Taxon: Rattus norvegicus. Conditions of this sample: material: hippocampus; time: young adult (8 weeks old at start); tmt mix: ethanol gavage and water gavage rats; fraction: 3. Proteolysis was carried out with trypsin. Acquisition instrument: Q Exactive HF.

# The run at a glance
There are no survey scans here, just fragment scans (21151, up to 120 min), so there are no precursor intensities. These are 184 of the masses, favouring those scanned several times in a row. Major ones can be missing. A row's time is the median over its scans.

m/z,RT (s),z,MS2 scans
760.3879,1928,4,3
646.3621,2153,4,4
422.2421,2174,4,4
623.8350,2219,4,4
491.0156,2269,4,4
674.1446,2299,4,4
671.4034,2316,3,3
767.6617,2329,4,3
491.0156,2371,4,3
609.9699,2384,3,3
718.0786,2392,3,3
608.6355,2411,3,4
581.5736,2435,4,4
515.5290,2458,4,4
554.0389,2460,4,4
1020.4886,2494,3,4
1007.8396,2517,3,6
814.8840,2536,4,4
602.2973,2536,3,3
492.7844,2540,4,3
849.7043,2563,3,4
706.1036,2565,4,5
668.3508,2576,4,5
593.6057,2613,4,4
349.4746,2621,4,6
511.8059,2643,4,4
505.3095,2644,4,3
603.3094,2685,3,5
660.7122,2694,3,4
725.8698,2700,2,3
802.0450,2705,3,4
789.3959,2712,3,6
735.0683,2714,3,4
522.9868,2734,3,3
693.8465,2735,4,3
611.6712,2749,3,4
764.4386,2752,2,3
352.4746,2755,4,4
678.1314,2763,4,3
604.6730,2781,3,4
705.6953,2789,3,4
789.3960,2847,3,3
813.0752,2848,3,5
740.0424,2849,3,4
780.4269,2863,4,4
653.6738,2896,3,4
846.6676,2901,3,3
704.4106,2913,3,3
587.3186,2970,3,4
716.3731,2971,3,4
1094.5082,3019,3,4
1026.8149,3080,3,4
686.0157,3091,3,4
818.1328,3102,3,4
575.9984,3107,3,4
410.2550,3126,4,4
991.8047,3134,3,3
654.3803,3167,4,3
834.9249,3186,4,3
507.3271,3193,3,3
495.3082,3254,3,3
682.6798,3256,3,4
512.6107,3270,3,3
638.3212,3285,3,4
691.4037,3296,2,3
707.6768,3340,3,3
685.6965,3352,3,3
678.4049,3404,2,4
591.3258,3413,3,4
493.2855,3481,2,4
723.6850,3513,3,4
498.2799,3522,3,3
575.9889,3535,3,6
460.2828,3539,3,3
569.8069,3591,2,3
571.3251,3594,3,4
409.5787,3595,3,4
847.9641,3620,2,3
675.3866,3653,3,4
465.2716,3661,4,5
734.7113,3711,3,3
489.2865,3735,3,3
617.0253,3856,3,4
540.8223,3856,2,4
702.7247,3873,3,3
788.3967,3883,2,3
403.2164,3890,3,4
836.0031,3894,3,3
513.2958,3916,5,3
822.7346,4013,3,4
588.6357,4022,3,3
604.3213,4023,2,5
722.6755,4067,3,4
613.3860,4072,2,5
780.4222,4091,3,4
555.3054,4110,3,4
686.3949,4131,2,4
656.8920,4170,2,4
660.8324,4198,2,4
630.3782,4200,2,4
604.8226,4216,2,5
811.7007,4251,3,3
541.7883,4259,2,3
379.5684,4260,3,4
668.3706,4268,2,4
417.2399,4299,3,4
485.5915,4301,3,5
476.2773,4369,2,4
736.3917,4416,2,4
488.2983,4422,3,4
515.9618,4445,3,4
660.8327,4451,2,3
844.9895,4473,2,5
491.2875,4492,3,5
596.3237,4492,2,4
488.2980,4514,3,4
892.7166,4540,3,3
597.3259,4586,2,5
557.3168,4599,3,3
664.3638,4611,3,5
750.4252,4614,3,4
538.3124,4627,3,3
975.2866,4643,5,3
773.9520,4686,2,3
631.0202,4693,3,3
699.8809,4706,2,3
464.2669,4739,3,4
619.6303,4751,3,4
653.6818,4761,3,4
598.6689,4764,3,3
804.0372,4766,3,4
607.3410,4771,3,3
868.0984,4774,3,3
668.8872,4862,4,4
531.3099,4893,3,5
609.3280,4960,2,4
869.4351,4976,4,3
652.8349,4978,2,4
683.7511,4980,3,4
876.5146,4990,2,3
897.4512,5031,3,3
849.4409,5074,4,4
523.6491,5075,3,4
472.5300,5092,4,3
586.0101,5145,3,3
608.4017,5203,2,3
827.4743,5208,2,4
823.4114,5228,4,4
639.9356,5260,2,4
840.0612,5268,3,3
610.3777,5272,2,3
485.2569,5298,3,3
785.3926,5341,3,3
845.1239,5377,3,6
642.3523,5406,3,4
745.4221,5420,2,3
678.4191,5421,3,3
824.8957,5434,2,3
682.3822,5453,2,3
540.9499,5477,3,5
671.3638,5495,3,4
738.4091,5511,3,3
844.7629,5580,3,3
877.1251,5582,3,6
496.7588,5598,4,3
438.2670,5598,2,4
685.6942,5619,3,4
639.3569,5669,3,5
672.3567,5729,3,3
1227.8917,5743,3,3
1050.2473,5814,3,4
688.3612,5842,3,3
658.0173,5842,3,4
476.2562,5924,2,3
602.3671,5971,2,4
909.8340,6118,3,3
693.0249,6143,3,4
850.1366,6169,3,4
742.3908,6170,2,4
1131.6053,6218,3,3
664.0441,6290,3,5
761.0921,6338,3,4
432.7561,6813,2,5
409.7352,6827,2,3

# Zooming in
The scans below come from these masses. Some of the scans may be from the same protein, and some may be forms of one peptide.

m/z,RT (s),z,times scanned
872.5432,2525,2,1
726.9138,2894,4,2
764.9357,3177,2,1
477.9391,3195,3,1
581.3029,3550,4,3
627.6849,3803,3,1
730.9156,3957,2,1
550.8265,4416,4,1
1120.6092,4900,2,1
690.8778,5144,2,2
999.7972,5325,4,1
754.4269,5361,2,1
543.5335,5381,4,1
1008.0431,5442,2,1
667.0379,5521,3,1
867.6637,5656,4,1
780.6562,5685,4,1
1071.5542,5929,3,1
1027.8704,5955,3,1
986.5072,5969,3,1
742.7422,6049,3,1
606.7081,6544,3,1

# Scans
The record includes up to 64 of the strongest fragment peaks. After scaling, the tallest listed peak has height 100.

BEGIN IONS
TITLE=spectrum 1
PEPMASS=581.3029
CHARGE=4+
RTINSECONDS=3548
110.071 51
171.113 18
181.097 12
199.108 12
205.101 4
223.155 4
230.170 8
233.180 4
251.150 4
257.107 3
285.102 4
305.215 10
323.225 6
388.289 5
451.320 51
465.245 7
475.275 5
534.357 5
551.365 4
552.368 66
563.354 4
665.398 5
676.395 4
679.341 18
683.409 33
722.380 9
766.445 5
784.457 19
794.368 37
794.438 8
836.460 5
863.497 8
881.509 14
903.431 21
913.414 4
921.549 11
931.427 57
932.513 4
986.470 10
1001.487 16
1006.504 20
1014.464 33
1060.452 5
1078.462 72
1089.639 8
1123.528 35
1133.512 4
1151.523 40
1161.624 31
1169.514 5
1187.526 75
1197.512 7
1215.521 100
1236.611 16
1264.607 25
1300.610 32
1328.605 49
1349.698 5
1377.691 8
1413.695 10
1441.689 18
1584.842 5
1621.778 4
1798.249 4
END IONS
Identified fragments:
110.071 → imm. H
171.113 → internal PT-CO
181.097 → internal PT-H2O
199.108 → internal PT
223.155 → internal HL-CO
251.150 → internal HL
257.107 → internal HM(+15.99)-CO
285.102 → internal HM(+15.99)
305.215 → cleaved tag
451.320 → y1
465.245 → b1
534.357 → y2-H2O
552.368 → y2
665.398 → y3-H2O
679.341 → b3
683.409 → y3
766.445 → y4-H2O
784.457 → y4
794.368 → b4
863.497 → y5-H2O
881.509 → y5
903.431 → a5
913.414 → b5-H2O
931.427 → b5
1014.464 → b6-CH4SO
1060.452 → b6-H2O
1078.462 → b6
1151.523 → b7-CH4SO
1187.526 → a7
1197.512 → b7-H2O
1215.521 → b7
1264.607 → b8-CH4SO
1300.610 → a8
1328.605 → b8
1377.691 → b9-CH4SO
1413.695 → a9
1441.689 → b9
1621.778 → b11-H2O
ID: (+304.21)-C(+57.02)VDDHM(+15.99)HLIPTMTK(+304.21) - almost certain
Source protein: Protein FAM136A (Fam136a, B0BN94)

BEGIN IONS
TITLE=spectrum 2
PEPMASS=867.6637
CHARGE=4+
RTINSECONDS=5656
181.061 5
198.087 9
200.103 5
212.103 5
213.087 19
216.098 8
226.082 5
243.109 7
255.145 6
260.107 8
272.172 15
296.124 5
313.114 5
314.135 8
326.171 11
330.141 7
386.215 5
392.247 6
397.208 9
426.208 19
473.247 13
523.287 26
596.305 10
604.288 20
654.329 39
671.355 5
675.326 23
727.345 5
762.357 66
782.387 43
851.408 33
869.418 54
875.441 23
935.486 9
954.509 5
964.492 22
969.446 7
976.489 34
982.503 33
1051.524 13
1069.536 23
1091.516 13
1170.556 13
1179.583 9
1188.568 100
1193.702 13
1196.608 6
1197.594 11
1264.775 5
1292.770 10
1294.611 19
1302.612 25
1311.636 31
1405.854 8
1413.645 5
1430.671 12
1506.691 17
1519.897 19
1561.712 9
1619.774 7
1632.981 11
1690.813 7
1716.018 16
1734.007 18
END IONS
Identified fragments:
198.087 → internal QS-H2O
200.103 → internal AQ
212.103 → internal NP
213.087 → internal PD
216.098 → internal QS
243.109 → internal QN
255.145 → y2-NH3
260.107 → internal MQ
272.172 → y2
296.124 → internal PDT-H2O
314.135 → internal PDT
326.171 → internal PDL
330.141 → internal SQN
386.215 → y3
392.247 → b1
397.208 → internal PDLA
473.247 → y4
523.287 → b2
596.305 → internal PDLAAQ
604.288 → y5
654.329 → b3
675.326 → y6
762.357 → y7
782.387 → b4
851.408 → b5-H2O
869.418 → b5
875.441 → y8
954.509 → a6
964.492 → b6-H2O
976.489 → y9
982.503 → b6
1051.524 → b7-H2O
1069.536 → b7
1091.516 → y10
1170.556 → y11-H2O
1179.583 → b8-H2O
1188.568 → y11
1197.594 → b8
1294.611 → b9-NH3
1302.612 → y12
1311.636 → b9
1413.645 → y13-NH3
1430.671 → y13
1506.691 → b11-NH3
1561.712 → y14
1619.774 → b12-NH3
1690.813 → b13-NH3
ID: (+304.21)-SMMQSLSQNPDLAAQMQNPDTLSAMSNPR - almost certain
Source protein: Ubiquilin 1, isoform CRA_b (Ubqln1, A6KAL1)

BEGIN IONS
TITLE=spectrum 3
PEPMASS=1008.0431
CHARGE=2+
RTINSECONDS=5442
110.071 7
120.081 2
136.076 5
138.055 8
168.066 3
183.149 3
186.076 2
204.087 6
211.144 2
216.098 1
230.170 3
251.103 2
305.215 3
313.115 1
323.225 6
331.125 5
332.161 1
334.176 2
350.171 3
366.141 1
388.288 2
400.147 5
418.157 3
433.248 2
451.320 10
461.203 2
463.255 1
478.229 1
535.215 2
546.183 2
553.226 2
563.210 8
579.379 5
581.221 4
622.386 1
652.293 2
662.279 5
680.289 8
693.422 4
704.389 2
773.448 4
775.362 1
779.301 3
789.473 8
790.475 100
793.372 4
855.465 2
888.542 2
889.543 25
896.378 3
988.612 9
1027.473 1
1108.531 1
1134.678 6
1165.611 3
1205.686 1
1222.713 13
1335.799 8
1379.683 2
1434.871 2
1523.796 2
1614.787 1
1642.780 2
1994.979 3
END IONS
Identified fragments:
120.081 → imm. F
136.076 → imm. Y
216.098 → internal QS
251.103 → internal SY
305.215 → cleaved tag
313.115 → b3-H2O
331.125 → b3
332.161 → internal SYV-H2O
334.176 → internal SFV
350.171 → internal SYV
400.147 → b4-H2O
418.157 → b4
433.248 → internal SFVV
451.320 → y1
463.255 → internal SYVI
478.229 → internal QSYV
553.226 → a5
563.210 → b5-H2O
579.379 → y2
581.221 → b5
652.293 → a6
662.279 → b6-H2O
680.289 → b6
693.422 → y3
773.448 → y4-NH3
775.362 → b7-H2O
790.475 → y4
793.372 → b7
889.543 → y5
988.612 → y6
1027.473 → b9
1108.531 → b10-H2O
1205.686 → y8-NH3
1222.713 → y8
1335.799 → y9
1434.871 → y10
ID: SDQSYVISFVVPNQK(+304.21) - almost certain
Source protein: Long-chain-fatty-acid--CoA ligase 4 (Acsl4, O35547)

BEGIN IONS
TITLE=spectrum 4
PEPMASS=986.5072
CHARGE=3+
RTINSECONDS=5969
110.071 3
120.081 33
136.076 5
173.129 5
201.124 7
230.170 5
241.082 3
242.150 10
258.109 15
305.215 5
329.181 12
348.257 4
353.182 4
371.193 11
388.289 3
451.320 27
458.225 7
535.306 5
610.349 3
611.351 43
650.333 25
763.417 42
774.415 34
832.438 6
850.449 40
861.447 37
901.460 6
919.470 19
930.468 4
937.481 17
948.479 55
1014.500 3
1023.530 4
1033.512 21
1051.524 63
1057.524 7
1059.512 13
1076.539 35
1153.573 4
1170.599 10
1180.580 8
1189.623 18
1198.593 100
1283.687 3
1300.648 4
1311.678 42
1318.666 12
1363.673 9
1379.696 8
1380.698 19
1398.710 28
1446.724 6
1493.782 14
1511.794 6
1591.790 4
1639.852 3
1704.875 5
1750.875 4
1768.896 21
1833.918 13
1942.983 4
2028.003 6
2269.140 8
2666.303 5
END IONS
Identified fragments:
120.081 → imm. F
136.076 → imm. Y
173.129 → internal LS-CO
201.124 → internal LS
242.150 → internal LQ
258.109 → internal QE
305.215 → cleaved tag
329.181 → internal SLQ
353.182 → internal LQE-H2O
371.193 → internal LQE
451.320 → y1
458.225 → internal SLQE
535.306 → b2
611.351 → y2
650.333 → b3
763.417 → b4
774.415 → y3
832.438 → b5-H2O
850.449 → b5
861.447 → y4
919.470 → b6-H2O
930.468 → y5-H2O
937.481 → b6
948.479 → y5
1023.530 → a7
1033.512 → b7-H2O
1051.524 → b7
1059.512 → y6-NH3
1076.539 → y6
1170.599 → a8
1180.580 → b8-H2O
1189.623 → y7
1198.593 → b8
1283.687 → a9
1300.648 → y8-H2O
1311.678 → b9
1318.666 → y8
1380.698 → b10-H2O
1398.710 → b10
1446.724 → y9
1493.782 → b11-H2O
1511.794 → b11
1639.852 → b12
1750.875 → b13-H2O
1768.896 → b13
ID: (+304.21)-TEDLSSNFLSLQEIQSSYC(+57.02)K(+304.21) - almost certain
Source protein: Myotubularin-related protein 12 (Mtmr12, Q5FVM6)

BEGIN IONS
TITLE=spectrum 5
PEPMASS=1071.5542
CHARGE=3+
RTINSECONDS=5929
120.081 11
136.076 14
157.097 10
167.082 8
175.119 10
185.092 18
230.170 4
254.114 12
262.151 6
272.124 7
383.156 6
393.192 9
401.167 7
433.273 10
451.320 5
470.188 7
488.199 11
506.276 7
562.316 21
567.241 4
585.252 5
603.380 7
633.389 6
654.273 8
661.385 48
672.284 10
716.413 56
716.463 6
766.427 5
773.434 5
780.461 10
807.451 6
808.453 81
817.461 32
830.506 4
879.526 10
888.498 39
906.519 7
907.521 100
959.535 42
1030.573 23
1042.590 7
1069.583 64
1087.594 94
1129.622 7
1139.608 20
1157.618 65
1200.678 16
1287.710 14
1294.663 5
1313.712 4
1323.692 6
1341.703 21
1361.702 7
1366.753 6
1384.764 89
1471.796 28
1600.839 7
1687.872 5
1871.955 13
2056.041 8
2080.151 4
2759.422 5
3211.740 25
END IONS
Identified fragments:
120.081 → imm. F
136.076 → imm. Y
157.097 → internal SP-CO
167.082 → internal SP-H2O
175.119 → y1
185.092 → internal SP
254.114 → internal SPS-H2O
262.151 → y2
272.124 → internal SPS
393.192 → y3
401.167 → internal PSSE
433.273 → b1
488.199 → internal PSSES
506.276 → y4
562.316 → b2
585.252 → internal PSPSSE
633.389 → a3
661.385 → b3
716.413 → y6
780.461 → a4
808.453 → b4
817.461 → y7
879.526 → a5
888.498 → y8
907.521 → b5
959.535 → y9
1030.573 → y10
1069.583 → y11-H2O
1087.594 → y11
1129.622 → a7
1139.608 → b7-H2O
1157.618 → b7
1200.678 → y12
1287.710 → y13
1313.712 → a9
1323.692 → b9-H2O
1341.703 → b9
1366.753 → y14-H2O
1384.764 → y14
1471.796 → y15
1600.839 → y16
1687.872 → y17
1871.955 → y19
2056.041 → y21
ID: (+304.21)-QEVFVYSPSPSSESPSLGAAATPIIMSR - almost certain
Source protein: RAP1 GTPase activating protein 2 (Rap1gap2, A0A8I6AMZ1)

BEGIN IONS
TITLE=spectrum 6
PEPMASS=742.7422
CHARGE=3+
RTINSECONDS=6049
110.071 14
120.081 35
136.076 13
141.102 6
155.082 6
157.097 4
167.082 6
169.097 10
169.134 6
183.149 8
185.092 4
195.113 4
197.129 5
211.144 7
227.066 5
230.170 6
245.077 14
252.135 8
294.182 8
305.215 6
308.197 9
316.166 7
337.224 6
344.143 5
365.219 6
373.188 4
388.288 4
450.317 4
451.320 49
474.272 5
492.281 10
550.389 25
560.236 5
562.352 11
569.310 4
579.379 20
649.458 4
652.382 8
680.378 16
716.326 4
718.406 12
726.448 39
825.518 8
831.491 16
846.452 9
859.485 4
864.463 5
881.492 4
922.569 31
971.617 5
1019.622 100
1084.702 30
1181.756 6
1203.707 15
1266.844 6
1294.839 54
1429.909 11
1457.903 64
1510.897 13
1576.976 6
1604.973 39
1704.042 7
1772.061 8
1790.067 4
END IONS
Identified fragments:
120.081 → imm. F
227.066 → b2-H2O
245.077 → b2
252.135 → internal GPP
294.182 → internal PPV
305.215 → cleaved tag
308.197 → internal PPL
316.166 → internal PAF
344.143 → b3
365.219 → internal GPPL
373.188 → internal PAFG
451.320 → y1
492.281 → internal PPLPS
562.352 → y2-NH3
569.310 → internal PPVFQ
579.379 → y2
716.326 → b7
726.448 → y3
825.518 → y4
922.569 → y5
1019.622 → y6
1203.707 → y8
1510.897 → y11
ID: EDVPAFGPPLPSPPVFQK(+304.21) - almost certain
Source protein: RAP1 GTPase activating protein 2 (Rap1gap2, A0A8I6AMZ1)

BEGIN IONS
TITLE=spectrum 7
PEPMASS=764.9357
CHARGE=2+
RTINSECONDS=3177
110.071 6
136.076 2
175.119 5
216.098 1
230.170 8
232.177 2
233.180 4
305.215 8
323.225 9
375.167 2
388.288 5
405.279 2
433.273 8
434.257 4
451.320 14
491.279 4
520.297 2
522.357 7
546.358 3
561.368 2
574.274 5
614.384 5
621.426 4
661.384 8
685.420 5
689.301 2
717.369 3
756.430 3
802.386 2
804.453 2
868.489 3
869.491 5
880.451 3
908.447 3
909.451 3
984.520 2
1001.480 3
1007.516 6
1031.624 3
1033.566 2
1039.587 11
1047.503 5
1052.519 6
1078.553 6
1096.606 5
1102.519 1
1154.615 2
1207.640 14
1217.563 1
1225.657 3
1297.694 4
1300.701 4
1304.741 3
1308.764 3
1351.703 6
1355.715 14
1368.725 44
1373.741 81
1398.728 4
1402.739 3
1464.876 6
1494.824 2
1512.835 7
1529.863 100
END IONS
Identified fragments:
305.215 → cleaved tag
405.279 → a1
433.273 → b1
451.320 → y1
522.357 → y2
546.358 → b2
621.426 → y3
661.384 → b3
756.430 → precursor-NH3²⁺
868.489 → y5
880.451 → a5
908.447 → b5
1007.516 → b6
1078.553 → b7
1096.606 → y7
ID: (+304.21)-QLDSC(+57.02)VAK(+304.21) - highly likely
Source protein: Protein FAM136A (Fam136a, B0BN94)

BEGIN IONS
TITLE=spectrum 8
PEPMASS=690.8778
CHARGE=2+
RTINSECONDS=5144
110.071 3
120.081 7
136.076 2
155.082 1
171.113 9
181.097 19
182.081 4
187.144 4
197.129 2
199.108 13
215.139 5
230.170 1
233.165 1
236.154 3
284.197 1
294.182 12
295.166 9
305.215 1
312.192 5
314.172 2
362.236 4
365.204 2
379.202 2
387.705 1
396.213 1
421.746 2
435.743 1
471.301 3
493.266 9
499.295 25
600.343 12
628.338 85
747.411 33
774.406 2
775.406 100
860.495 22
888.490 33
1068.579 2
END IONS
Identified fragments:
110.071 → imm. H
120.081 → imm. F
136.076 → imm. Y
171.113 → internal PT-CO
181.097 → internal PT-H2O
182.081 → y1
187.144 → internal TL-CO
197.129 → internal TL-H2O
199.108 → internal PT
215.139 → internal TL
294.182 → internal IPT-H2O
295.166 → y2
305.215 → cleaved tag
312.192 → internal IPT
362.236 → b1
379.202 → b4-H2O²⁺
396.213 → y3
435.743 → b5-H2O²⁺
471.301 → a2
493.266 → y4
499.295 → b2
600.343 → b8²⁺
628.338 → b3
747.411 → a4
775.406 → b4
860.495 → a5
888.490 → b5
1068.579 → b7-H2O
ID: (+304.21)-GHEFIPTLY - almost certain
Source protein: Rho-associated protein kinase 2 (Rock2, Q62868) (or a close relative)

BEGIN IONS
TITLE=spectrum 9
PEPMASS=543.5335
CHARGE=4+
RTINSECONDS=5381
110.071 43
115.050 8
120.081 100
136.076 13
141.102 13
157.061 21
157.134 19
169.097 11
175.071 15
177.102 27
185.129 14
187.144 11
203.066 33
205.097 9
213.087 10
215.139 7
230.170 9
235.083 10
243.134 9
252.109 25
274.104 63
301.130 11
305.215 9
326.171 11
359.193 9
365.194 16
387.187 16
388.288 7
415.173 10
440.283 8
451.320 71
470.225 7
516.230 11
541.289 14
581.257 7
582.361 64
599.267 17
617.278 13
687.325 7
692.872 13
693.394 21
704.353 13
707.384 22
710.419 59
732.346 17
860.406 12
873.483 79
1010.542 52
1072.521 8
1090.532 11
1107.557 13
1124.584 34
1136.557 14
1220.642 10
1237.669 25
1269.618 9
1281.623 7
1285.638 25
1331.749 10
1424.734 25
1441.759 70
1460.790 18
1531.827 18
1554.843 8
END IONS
Identified fragments:
110.071 → imm. H
120.081 → imm. F
136.076 → imm. Y
157.134 → internal AL-CO
175.071 → a2
177.102 → internal GF-CO
185.129 → internal AL
187.144 → internal TL-CO
203.066 → b2
205.097 → internal GF
215.139 → internal TL
243.134 → internal LE
252.109 → internal NH
274.104 → b3
301.130 → internal HY
305.215 → cleaved tag
359.193 → a4
365.194 → internal LNH
387.187 → b4
415.173 → internal NHY
451.320 → y1
516.230 → b5
582.361 → y2
599.267 → b6-H2O
617.278 → b6
692.872 → y8²⁺
693.394 → y3-NH3
710.419 → y3
873.483 → y4
1010.542 → y5
1107.557 → y6-NH3
1124.584 → y6
1220.642 → y7-NH3
1237.669 → y7
1281.623 → b12-NH3
1424.734 → y9-NH3
1441.759 → y9
1554.843 → y10
ID: SDALETLGFLNHYQMK(+304.21) - almost certain
Source protein: Heterogeneous nuclear ribonucleoprotein L (Hnrnpl, F1LQ48)

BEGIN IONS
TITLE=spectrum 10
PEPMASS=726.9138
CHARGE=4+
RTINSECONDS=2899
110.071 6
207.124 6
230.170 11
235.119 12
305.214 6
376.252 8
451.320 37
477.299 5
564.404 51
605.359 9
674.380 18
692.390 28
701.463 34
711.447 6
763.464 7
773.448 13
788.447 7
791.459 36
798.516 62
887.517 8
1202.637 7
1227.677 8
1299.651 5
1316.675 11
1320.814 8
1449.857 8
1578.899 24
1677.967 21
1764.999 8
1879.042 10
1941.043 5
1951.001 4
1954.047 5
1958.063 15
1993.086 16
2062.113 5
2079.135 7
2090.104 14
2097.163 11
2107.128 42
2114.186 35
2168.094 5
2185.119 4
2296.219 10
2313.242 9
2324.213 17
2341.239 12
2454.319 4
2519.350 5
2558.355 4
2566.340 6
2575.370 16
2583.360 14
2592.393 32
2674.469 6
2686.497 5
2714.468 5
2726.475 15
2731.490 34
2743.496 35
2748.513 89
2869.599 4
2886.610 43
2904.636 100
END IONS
Identified fragments:
110.071 → imm. H
207.124 → internal PH-CO
235.119 → internal PH
305.214 → cleaved tag
376.252 → b1
451.320 → y1
477.299 → b2
564.404 → y2
605.359 → b3
674.380 → b4-H2O
692.390 → b4
701.463 → y3
763.464 → a5
773.448 → b5-H2O
788.447 → internal PK(+304.21)EE
791.459 → b5
798.516 → y4
887.517 → internal PK(+304.21)EEV
1227.677 → y8
1320.814 → b7
1449.857 → b8
1578.899 → b9
1677.967 → b10
1764.999 → b11
1879.042 → b12
1993.086 → b13
2079.135 → a14
2090.104 → b14-NH3
2097.163 → y13-NH3
2107.128 → b14
2114.186 → y13
2313.242 → a16
2324.213 → b16-NH3
2341.239 → b16
2454.319 → b17
2904.636 → precursor
ID: (+304.21)-ATQSVPK(+304.21)EEVSNNNPHLK(+304.21) - almost certain
Source protein: GrpE protein homolog 1, mitochondrial (Grpel1, P97576)

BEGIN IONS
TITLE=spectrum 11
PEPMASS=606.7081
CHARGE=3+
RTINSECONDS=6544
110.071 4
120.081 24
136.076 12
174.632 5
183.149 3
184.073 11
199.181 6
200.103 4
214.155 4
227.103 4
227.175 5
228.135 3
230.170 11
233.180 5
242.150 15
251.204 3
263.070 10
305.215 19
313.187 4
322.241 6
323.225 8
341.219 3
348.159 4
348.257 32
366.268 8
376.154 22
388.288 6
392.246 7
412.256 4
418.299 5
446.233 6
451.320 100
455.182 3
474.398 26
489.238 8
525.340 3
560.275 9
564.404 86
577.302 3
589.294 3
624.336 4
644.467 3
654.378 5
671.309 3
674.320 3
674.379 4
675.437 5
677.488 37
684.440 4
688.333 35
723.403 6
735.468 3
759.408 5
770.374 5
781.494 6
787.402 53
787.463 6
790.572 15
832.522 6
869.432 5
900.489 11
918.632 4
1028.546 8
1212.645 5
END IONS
Identified fragments:
199.181 → internal IL-CO
200.103 → internal AQ
214.155 → internal LQ-CO
227.175 → internal IL
228.135 → internal QV
242.150 → internal LQ
263.070 → b2
305.215 → cleaved tag
313.187 → internal LAQ
341.219 → internal QVL
348.159 → a3
376.154 → b3
412.256 → internal LAQV
451.320 → y1
489.238 → b4
560.275 → b5
564.404 → y2
624.336 → b6-CH4SO
671.309 → b6-NH3
677.488 → y3
688.333 → b6
723.403 → b7-CH4SO
759.408 → a7
770.374 → b7-NH3
787.402 → b7
790.572 → y4
900.489 → b8
918.632 → y5
1028.546 → b9
ID: M(+15.99)DILAQVLQILLK(+304.21) - almost certain
Source protein: Cullin-1 (Cul1, A0A8I5Y0H0)

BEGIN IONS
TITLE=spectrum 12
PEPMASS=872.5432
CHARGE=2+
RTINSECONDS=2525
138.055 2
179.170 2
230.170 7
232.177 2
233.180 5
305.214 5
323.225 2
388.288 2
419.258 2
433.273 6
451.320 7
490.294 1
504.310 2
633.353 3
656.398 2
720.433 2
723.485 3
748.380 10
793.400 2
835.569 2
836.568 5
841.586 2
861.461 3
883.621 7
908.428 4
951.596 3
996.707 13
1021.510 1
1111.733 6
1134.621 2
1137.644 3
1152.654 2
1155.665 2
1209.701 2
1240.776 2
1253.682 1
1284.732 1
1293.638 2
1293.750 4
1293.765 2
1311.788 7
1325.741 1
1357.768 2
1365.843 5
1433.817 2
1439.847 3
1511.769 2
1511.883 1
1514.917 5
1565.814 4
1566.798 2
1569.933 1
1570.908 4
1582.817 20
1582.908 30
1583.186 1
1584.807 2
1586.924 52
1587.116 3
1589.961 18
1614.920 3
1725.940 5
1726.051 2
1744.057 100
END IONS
Identified fragments:
305.214 → cleaved tag
433.273 → b1
451.320 → y1
504.310 → b2
633.353 → b3
748.380 → b4
861.461 → b5
883.621 → y2
996.707 → y3
1111.733 → y4
1240.776 → y5
1293.765 → b6
ID: (+304.21)-QAEDIK(+304.21)K(+304.21) - almost certain
Source protein: calcium/calmodulin-dependent protein kinase (Camk1d, A6JLY7)

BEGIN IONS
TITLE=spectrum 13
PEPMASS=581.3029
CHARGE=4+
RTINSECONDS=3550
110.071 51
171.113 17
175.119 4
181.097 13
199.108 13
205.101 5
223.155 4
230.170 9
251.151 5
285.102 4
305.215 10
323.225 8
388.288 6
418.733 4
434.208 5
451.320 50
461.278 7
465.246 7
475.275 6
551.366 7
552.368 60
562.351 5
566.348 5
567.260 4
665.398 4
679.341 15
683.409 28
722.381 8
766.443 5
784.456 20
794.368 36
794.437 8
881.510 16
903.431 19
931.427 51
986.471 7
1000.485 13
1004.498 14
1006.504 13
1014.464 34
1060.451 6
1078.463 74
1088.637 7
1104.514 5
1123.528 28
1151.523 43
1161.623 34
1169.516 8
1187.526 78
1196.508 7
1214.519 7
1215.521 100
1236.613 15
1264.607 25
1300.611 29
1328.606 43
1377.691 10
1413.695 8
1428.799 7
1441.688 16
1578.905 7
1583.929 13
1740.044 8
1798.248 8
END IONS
The same precursor as scan 1 and at about the same time. Recurring here: that scan's b7, b8, b9, y1, y2, y3, y4 and y5.
Identified fragments:
110.071 → imm. H
171.113 → internal PT-CO
181.097 → internal PT-H2O
199.108 → internal PT
223.155 → internal HL-CO
251.151 → internal HL
285.102 → internal HM(+15.99)
305.215 → cleaved tag
451.320 → y1
465.246 → b1
552.368 → y2
665.398 → y3-H2O
679.341 → b3
683.409 → y3
766.443 → y4-H2O
784.456 → y4
794.368 → b4
881.510 → y5
903.431 → a5
931.427 → b5
1014.464 → b6-CH4SO
1060.451 → b6-H2O
1078.463 → b6
1151.523 → b7-CH4SO
1187.526 → a7
1215.521 → b7
1264.607 → b8-CH4SO
1300.611 → a8
1328.606 → b8
1377.691 → b9-CH4SO
1413.695 → a9
1441.688 → b9
ID: (+304.21)-C(+57.02)VDDHM(+15.99)HLIPTMTK(+304.21) - almost certain
Source protein: Protein FAM136A (Fam136a, B0BN94)

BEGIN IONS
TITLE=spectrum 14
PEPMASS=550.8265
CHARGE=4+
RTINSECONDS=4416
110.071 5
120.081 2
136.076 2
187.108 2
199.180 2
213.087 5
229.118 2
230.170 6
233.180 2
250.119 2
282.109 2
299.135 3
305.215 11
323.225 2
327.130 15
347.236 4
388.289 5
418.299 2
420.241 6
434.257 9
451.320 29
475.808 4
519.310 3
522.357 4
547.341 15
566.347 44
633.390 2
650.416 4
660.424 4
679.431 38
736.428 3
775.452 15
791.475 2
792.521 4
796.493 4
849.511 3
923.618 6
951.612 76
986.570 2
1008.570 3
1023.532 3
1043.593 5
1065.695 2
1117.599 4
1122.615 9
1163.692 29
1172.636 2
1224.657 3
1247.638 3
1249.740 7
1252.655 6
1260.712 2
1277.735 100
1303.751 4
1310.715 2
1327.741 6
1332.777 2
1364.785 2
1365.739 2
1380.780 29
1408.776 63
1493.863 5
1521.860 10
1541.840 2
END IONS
Identified fragments:
213.087 → internal PD
229.118 → internal LD
305.215 → cleaved tag
327.130 → internal PDN
420.241 → b1
451.320 → y1
519.310 → b2
566.347 → y2
679.431 → y3
792.521 → y4
923.618 → a3
951.612 → b3
1163.692 → b5
1249.740 → a6
1260.712 → b6-NH3
1277.735 → b6
1380.780 → a7
1408.776 → b7
1493.863 → a8
1521.860 → b8
ID: (+304.21)-DVK(+304.21)PDNMLLDK(+304.21) - almost certain
Source protein: Rho-associated protein kinase 2 (Rock2, Q62868) (or a close relative)

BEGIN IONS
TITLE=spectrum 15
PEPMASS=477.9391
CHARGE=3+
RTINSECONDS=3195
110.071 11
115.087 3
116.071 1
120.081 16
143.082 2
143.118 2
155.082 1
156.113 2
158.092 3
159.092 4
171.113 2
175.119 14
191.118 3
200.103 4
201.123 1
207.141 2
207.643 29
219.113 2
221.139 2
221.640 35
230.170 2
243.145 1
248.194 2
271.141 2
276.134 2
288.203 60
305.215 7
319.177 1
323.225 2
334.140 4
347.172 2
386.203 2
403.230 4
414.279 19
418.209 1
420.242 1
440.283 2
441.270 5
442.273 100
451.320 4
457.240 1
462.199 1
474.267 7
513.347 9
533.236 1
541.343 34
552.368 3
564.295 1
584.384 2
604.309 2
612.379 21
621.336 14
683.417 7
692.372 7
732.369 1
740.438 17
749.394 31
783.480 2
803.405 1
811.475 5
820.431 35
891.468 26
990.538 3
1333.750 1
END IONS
Identified fragments:
110.071 → imm. H
115.087 → internal AA-CO
120.081 → imm. F
143.082 → internal AA
143.118 → internal VA-CO
158.092 → y1-NH3
171.113 → internal VA
175.119 → y1
191.118 → internal AF-CO
200.103 → internal AAG
219.113 → internal AF
221.640 → b1²⁺
271.141 → internal AAGA
276.134 → internal GAF
288.203 → y2
305.215 → cleaved tag
334.140 → internal FAD
347.172 → internal AGAF
386.203 → y3-NH3
403.230 → y3
414.279 → a1
442.273 → b1
457.240 → y4-NH3
474.267 → y4
513.347 → a2
541.343 → b2
584.384 → a3
604.309 → y5-NH3
612.379 → b3
621.336 → y5
683.417 → b4
692.372 → y6
732.369 → y7-NH3
740.438 → b5
749.394 → y7
783.480 → a6
803.405 → y8-NH3
811.475 → b6
820.431 → y8
891.468 → y9
990.538 → y10
ID: (+304.21)-HVAAGAFADLR - almost certain
Source protein: Leucine-rich repeat and fibronectin type-III domain-containing protein 3 (Lrfn3, B0BNK7)

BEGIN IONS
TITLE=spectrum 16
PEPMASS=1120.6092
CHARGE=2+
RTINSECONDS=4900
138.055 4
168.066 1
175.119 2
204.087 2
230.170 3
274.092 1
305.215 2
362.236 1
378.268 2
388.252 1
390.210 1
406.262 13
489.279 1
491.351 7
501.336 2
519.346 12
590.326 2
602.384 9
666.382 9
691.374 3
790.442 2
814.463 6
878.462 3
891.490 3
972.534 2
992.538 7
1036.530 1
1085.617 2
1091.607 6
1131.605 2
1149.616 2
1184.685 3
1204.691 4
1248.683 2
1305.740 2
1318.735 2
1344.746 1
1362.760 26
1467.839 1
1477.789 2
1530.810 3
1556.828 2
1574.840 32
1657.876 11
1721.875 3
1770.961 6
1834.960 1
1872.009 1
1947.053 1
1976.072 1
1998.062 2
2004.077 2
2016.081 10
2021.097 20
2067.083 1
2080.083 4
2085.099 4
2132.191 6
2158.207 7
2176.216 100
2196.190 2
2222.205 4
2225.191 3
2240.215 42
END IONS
Identified fragments:
175.119 → y1
305.215 → cleaved tag
378.268 → a1
390.210 → y3
406.262 → b1
489.279 → y4
491.351 → a2
501.336 → b2-H2O
519.346 → b2
590.326 → y5
602.384 → b3-CH4SO
666.382 → b3
691.374 → y6
790.442 → y7
814.463 → b5-CH4SO
878.462 → b5
891.490 → y8
972.534 → b7-CH4SO
992.538 → y9
1036.530 → b7
1085.617 → b8-CH4SO
1091.607 → y10
1131.605 → b8-H2O
1149.616 → b8
1184.685 → b9-CH4SO
1204.691 → y11
1248.683 → b9
1305.740 → y12
1344.746 → y13-H2O
1362.760 → y13
1477.789 → y14
1556.828 → y15-H2O
1574.840 → y15
1657.876 → y16-CH4SO
1721.875 → y16
1770.961 → y17-CH4SO
1834.960 → y17
2240.215 → precursor
ID: (+304.21)-TIM(+15.99)PDGTIVTTVTTVQSR - almost certain
Source protein: C2CD2-like (C2cd2l, F7EUW3)

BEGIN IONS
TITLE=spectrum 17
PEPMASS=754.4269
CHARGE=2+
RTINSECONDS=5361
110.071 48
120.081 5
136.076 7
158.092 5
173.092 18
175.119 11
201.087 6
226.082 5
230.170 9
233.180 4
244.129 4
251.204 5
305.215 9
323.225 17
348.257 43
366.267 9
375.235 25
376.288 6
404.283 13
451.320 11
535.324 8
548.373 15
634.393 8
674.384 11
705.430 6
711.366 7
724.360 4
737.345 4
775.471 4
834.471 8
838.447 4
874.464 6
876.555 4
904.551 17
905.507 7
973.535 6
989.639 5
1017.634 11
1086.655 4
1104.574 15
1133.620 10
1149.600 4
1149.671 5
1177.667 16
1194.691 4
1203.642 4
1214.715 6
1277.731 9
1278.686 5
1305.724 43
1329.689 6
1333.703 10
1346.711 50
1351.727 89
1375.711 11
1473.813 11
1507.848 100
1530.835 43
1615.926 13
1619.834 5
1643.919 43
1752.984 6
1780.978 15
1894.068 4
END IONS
Identified fragments:
158.092 → y1-NH3
175.119 → y1
305.215 → cleaved tag
375.235 → y3
376.288 → a1
404.283 → b1
535.324 → b2
634.393 → b3
674.384 → y6
705.430 → b4
834.471 → b5
874.464 → y8
905.507 → b6
973.535 → y9
1104.574 → y10
1133.620 → b8
1507.848 → precursor
ID: (+304.21)-VMVAEALDISR - almost certain
Source protein: Succinate--CoA ligase [GDP-forming] subunit beta, mitochondrial (Suclg2, A0A8I6AHY6)

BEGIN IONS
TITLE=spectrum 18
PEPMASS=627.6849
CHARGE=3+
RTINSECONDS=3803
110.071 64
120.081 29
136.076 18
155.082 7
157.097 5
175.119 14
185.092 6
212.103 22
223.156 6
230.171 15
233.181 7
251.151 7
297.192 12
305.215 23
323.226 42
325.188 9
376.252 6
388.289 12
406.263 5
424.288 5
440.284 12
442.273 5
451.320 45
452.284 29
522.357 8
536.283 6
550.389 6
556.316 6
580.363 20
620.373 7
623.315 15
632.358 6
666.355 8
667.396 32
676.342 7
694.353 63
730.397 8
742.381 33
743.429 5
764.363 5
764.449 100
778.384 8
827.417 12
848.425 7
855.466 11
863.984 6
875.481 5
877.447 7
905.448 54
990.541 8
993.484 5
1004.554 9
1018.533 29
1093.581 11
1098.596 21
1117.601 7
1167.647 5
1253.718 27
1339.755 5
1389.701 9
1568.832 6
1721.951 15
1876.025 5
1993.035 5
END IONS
Identified fragments:
212.103 → internal PGG
305.215 → cleaved tag
325.188 → internal PGGL
376.252 → b1
451.320 → y1
536.283 → b2
580.363 → y2
623.315 → b3
666.355 → a4
667.396 → y3
676.342 → b4-H2O
694.353 → b4
764.449 → y4
848.425 → b6
905.448 → b7
990.541 → a8
1018.533 → b8
1117.601 → b9
ID: (+304.21)-AC(+57.02)SAPGGLVPSEK(+304.21) - almost certain
Source protein: C2CD2-like (C2cd2l, F7EUW3)

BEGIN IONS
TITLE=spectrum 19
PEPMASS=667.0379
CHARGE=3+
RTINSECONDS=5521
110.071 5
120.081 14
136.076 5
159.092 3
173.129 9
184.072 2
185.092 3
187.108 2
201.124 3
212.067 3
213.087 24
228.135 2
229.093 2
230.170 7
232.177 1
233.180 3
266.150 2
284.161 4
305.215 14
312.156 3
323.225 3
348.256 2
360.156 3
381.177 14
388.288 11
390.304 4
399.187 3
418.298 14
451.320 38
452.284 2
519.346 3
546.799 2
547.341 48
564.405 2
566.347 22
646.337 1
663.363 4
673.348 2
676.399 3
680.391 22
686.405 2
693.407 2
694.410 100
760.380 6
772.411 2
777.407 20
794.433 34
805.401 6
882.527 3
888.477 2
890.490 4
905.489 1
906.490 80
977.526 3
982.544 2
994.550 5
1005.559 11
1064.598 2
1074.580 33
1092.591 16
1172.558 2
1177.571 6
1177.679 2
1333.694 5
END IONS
Identified fragments:
120.081 → imm. F
173.129 → internal SI-CO
185.092 → internal PD-CO
187.108 → internal VS
201.124 → internal SI
213.087 → internal PD
228.135 → internal IN
229.093 → internal NN
305.215 → cleaved tag
312.156 → internal PDV
360.156 → internal FPD
390.304 → a1
399.187 → internal PDVS
418.298 → b1
451.320 → y1
519.346 → a2
547.341 → b2
566.347 → y2
663.363 → y3-NH3
676.399 → b3-H2O
680.391 → y3
694.410 → b3
777.407 → y4-NH3
794.433 → y4
888.477 → b5-H2O
890.490 → y5-NH3
906.490 → b5
977.526 → y6-NH3
994.550 → y6
1005.559 → b6
1064.598 → a7
1074.580 → b7-H2O
1092.591 → b7
ID: (+304.21)-LEFPDVSINNDK(+304.21) - almost certain
Source protein: Basement membrane-specific heparan sulfate proteoglycan core protein (Lama1, D4A409)

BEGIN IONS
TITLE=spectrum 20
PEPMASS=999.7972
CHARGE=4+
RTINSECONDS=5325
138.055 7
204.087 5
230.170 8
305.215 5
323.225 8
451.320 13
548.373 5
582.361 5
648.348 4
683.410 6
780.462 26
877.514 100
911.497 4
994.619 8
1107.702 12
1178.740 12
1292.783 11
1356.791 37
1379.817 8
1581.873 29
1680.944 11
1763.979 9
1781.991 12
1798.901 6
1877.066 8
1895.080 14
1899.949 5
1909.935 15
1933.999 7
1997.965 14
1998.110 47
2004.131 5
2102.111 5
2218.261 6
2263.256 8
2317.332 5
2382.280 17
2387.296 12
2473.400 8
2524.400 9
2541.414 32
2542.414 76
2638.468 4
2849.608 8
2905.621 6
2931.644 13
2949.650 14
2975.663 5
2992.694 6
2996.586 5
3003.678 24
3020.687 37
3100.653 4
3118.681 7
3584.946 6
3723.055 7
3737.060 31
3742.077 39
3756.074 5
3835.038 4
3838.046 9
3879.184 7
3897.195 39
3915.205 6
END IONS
Identified fragments:
305.215 → cleaved tag
451.320 → y1
582.361 → y2
683.410 → y3
780.462 → y4
877.514 → y5
994.619 → b3
1107.702 → b4
1178.740 → b5
1292.783 → b6
1356.791 → y10
1379.817 → b7
1581.873 → b9
1680.944 → b10
1763.979 → b11-H2O
1781.991 → b11
1877.066 → b12-H2O
1895.080 → b12
2004.131 → y16-H3PO4
2102.111 → y16
2218.261 → y18-H3PO4
2263.256 → b15
2317.332 → y19-H3PO4
2473.400 → b17
2542.414 → b18-H3PO4
2849.608 → b21-H3PO4
ID: (+304.21)-K(+304.21)QELANSSDVTLPDRPLS(+79.97)PPLTAPPTMK(+304.21) - almost certain
Source protein: RAP1 GTPase activating protein 2 (Rap1gap2, A0A8I6AMZ1)

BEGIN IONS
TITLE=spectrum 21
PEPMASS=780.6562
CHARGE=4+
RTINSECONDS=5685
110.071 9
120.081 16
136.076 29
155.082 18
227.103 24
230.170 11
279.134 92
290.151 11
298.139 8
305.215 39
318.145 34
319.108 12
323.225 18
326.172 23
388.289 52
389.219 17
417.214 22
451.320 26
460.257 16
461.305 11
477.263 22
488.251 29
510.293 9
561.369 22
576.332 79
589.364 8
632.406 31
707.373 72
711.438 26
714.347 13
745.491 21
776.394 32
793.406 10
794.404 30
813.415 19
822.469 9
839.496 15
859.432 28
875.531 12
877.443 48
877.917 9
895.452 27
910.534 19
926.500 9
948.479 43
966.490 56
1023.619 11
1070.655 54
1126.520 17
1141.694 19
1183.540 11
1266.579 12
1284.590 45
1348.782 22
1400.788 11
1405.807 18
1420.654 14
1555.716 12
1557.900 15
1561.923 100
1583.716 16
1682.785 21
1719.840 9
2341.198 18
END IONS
Identified fragments:
136.076 → imm. Y
155.082 → internal PG
227.103 → internal PE
279.134 → y2
298.139 → internal APE
305.215 → cleaved tag
318.145 → internal PGY
319.108 → internal C(+57.02)GT
326.172 → internal PEV
417.214 → internal PGYV
477.263 → b2
488.251 → internal PGYVA
510.293 → internal PEVLA
561.369 → internal QK(+304.21)
576.332 → b3
632.406 → internal AQK(+304.21)
707.373 → b4
711.438 → y3
745.491 → internal LAQK(+304.21)
776.394 → precursor-NH3⁴⁺
794.404 → b5
822.469 → y4-NH3
839.496 → y4
877.443 → b6-H2O
895.452 → b6
910.534 → y5
948.479 → b7-H2O
966.490 → b7
1023.619 → y6
1126.520 → b8
1183.540 → b9
1266.579 → b10-H2O
1284.590 → b10
1348.782 → y9
1420.654 → b12-H2O
1583.716 → b13-H2O
1682.785 → b14-H2O
ID: (+304.21)-GDVMSTAC(+57.02)GTPGYVAPEVLAQK(+304.21)PY - almost certain
Source protein: calcium/calmodulin-dependent protein kinase (Camk1d, A6JLY7)

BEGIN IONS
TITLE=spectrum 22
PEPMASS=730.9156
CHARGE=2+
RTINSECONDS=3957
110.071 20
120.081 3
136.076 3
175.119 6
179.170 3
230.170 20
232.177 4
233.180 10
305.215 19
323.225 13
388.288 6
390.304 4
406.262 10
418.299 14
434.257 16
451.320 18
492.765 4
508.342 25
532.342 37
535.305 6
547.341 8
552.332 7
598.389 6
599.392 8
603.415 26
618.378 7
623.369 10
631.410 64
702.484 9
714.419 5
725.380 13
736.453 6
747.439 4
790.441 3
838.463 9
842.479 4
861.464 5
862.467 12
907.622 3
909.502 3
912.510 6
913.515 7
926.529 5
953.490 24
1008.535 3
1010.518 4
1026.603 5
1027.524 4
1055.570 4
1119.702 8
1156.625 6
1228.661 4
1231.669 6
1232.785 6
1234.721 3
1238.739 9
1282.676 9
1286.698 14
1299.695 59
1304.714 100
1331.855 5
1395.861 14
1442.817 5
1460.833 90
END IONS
Identified fragments:
136.076 → imm. Y
305.215 → cleaved tag
390.304 → a1
418.299 → b1
451.320 → y1
508.342 → y2
547.341 → b2
623.369 → y3
838.463 → b4
953.490 → b5
1010.518 → b6
1460.833 → precursor
ID: (+304.21)-IEYQDGK(+304.21) - about even
Source protein: Suppressor of cytokine signaling 2 (Socs2, O88582), if the peptide is right
Further peaks fit a co-eluting peptide: (+304.21)-EIAQDFK(+304.21), charge 2, m/z 729.93; its peaks: y2 598.389, b3 618.378, b5 861.464, y5 912.510, b6 1008.535

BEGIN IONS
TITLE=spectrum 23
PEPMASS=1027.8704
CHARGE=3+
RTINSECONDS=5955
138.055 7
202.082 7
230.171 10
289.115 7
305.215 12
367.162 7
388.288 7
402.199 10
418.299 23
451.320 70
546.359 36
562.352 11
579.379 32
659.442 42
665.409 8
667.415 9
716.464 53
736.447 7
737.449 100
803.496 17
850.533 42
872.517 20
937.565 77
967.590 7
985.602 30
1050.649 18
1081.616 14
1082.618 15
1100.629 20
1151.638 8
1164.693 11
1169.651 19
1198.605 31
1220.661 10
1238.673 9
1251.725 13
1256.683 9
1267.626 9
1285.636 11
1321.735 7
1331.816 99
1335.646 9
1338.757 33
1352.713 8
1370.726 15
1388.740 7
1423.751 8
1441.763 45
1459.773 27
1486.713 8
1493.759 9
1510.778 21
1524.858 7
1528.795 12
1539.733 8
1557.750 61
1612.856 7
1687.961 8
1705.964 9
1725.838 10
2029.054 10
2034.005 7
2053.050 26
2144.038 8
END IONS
Identified fragments:
202.082 → internal SN
289.115 → internal SSN
305.215 → cleaved tag
402.199 → internal SSNL
418.299 → b1
451.320 → y1
546.359 → b2
562.352 → y2-NH3
579.379 → y2
659.442 → b3
716.464 → b4
737.449 → y4
803.496 → b5
850.533 → y5
872.517 → b6-H3PO4
937.565 → y6
985.602 → b7-H3PO4
1050.649 → y7
1100.629 → b8-H3PO4
1164.693 → y8
1198.605 → b8
1251.725 → y9
1267.626 → b9-H2O
1285.636 → b9
1321.735 → y10-NH3
1338.757 → y10
1388.740 → b11-H3PO4
1459.773 → b12-H3PO4
1486.713 → b11
1524.858 → y12
1539.733 → b12-H2O
1557.750 → b12
1725.838 → b14-H2O
ID: (+304.21)-LQLGSS(+79.97)LDSSNASVSSNLSLASQK(+304.21) - almost certain
Source protein: calcium/calmodulin-dependent protein kinase (Camk1d, A6JLY7)

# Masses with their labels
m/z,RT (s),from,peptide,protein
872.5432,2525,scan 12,(+304.21)-QAEDIK(+304.21)K(+304.21),Camk1d
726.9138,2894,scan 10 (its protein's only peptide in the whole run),(+304.21)-ATQSVPK(+304.21)EEVSNNNPHLK(+304.21),Grpel1 (rests on one peptide)
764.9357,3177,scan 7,(+304.21)-QLDSC(+57.02)VAK(+304.21),Fam136a
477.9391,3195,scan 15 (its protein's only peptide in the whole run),(+304.21)-HVAAGAFADLR,Lrfn3 (rests on one peptide)
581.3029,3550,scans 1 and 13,(+304.21)-C(+57.02)VDDHM(+15.99)HLIPTMTK(+304.21),Fam136a
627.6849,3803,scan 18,(+304.21)-AC(+57.02)SAPGGLVPSEK(+304.21),C2cd2l
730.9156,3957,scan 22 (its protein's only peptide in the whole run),(+304.21)-IEYQDGK(+304.21) (only a guess),"Socs2, if the peptide is right (rests on one peptide)"
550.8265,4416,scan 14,(+304.21)-DVK(+304.21)PDNMLLDK(+304.21),Rock2 (or a close relative)
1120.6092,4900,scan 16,(+304.21)-TIM(+15.99)PDGTIVTTVTTVQSR,C2cd2l
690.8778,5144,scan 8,(+304.21)-GHEFIPTLY,Rock2 (or a close relative)
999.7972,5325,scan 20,(+304.21)-K(+304.21)QELANSSDVTLPDRPLS(+79.97)PPLTAPPTMK(+304.21),Rap1gap2
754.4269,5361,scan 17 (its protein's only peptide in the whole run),(+304.21)-VMVAEALDISR,Suclg2 (rests on one peptide)
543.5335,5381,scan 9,SDALETLGFLNHYQMK(+304.21),Hnrnpl
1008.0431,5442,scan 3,SDQSYVISFVVPNQK(+304.21),Acsl4
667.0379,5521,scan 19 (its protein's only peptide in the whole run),(+304.21)-LEFPDVSINNDK(+304.21),Lama1 (rests on one peptide)
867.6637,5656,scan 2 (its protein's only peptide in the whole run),(+304.21)-SMMQSLSQNPDLAAQMQNPDTLSAMSNPR,Ubqln1 (rests on one peptide)
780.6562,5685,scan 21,(+304.21)-GDVMSTAC(+57.02)GTPGYVAPEVLAQK(+304.21)PY,Camk1d
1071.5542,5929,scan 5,(+304.21)-QEVFVYSPSPSSESPSLGAAATPIIMSR,Rap1gap2
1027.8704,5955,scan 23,(+304.21)-LQLGSS(+79.97)LDSSNASVSSNLSLASQK(+304.21),Camk1d
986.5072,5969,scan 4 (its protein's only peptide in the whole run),(+304.21)-TEDLSSNFLSLQEIQSSYC(+57.02)K(+304.21),Mtmr12 (rests on one peptide)
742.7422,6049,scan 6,EDVPAFGPPLPSPPVFQK(+304.21),Rap1gap2
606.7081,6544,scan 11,M(+15.99)DILAQVLQILLK(+304.21),Cul1

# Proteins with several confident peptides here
- Scans 1, 7 and 13: 2 peptides of Protein FAM136A (Fam136a, B0BN94). These scans cover residues 106-127 of its 138 residues.
- Scans 5, 6 and 20: 3 peptides of RAP1 GTPase activating protein 2 (Rap1gap2, A0A8I6AMZ1). These scans cover residues 105-132, 484-501 and 750-777 of its 808 residues.
- Scans 8 and 14: 2 peptides of Rho-associated protein kinase 2 (Rock2, Q62868). These scans cover residues 214-224 and 1260-1268 of its 1388 residues. Each could also come from a close relative.
- Scans 12, 21 and 23: 3 peptides of calcium/calmodulin-dependent protein kinase (Camk1d, A6JLY7). These scans cover residues 15-21, 175-198 and 322-345 of its 385 residues.
- Scans 16 and 18: 2 peptides of C2CD2-like (C2cd2l, F7EUW3). These scans cover residues 259-271 and 438-455 of its 708 residues.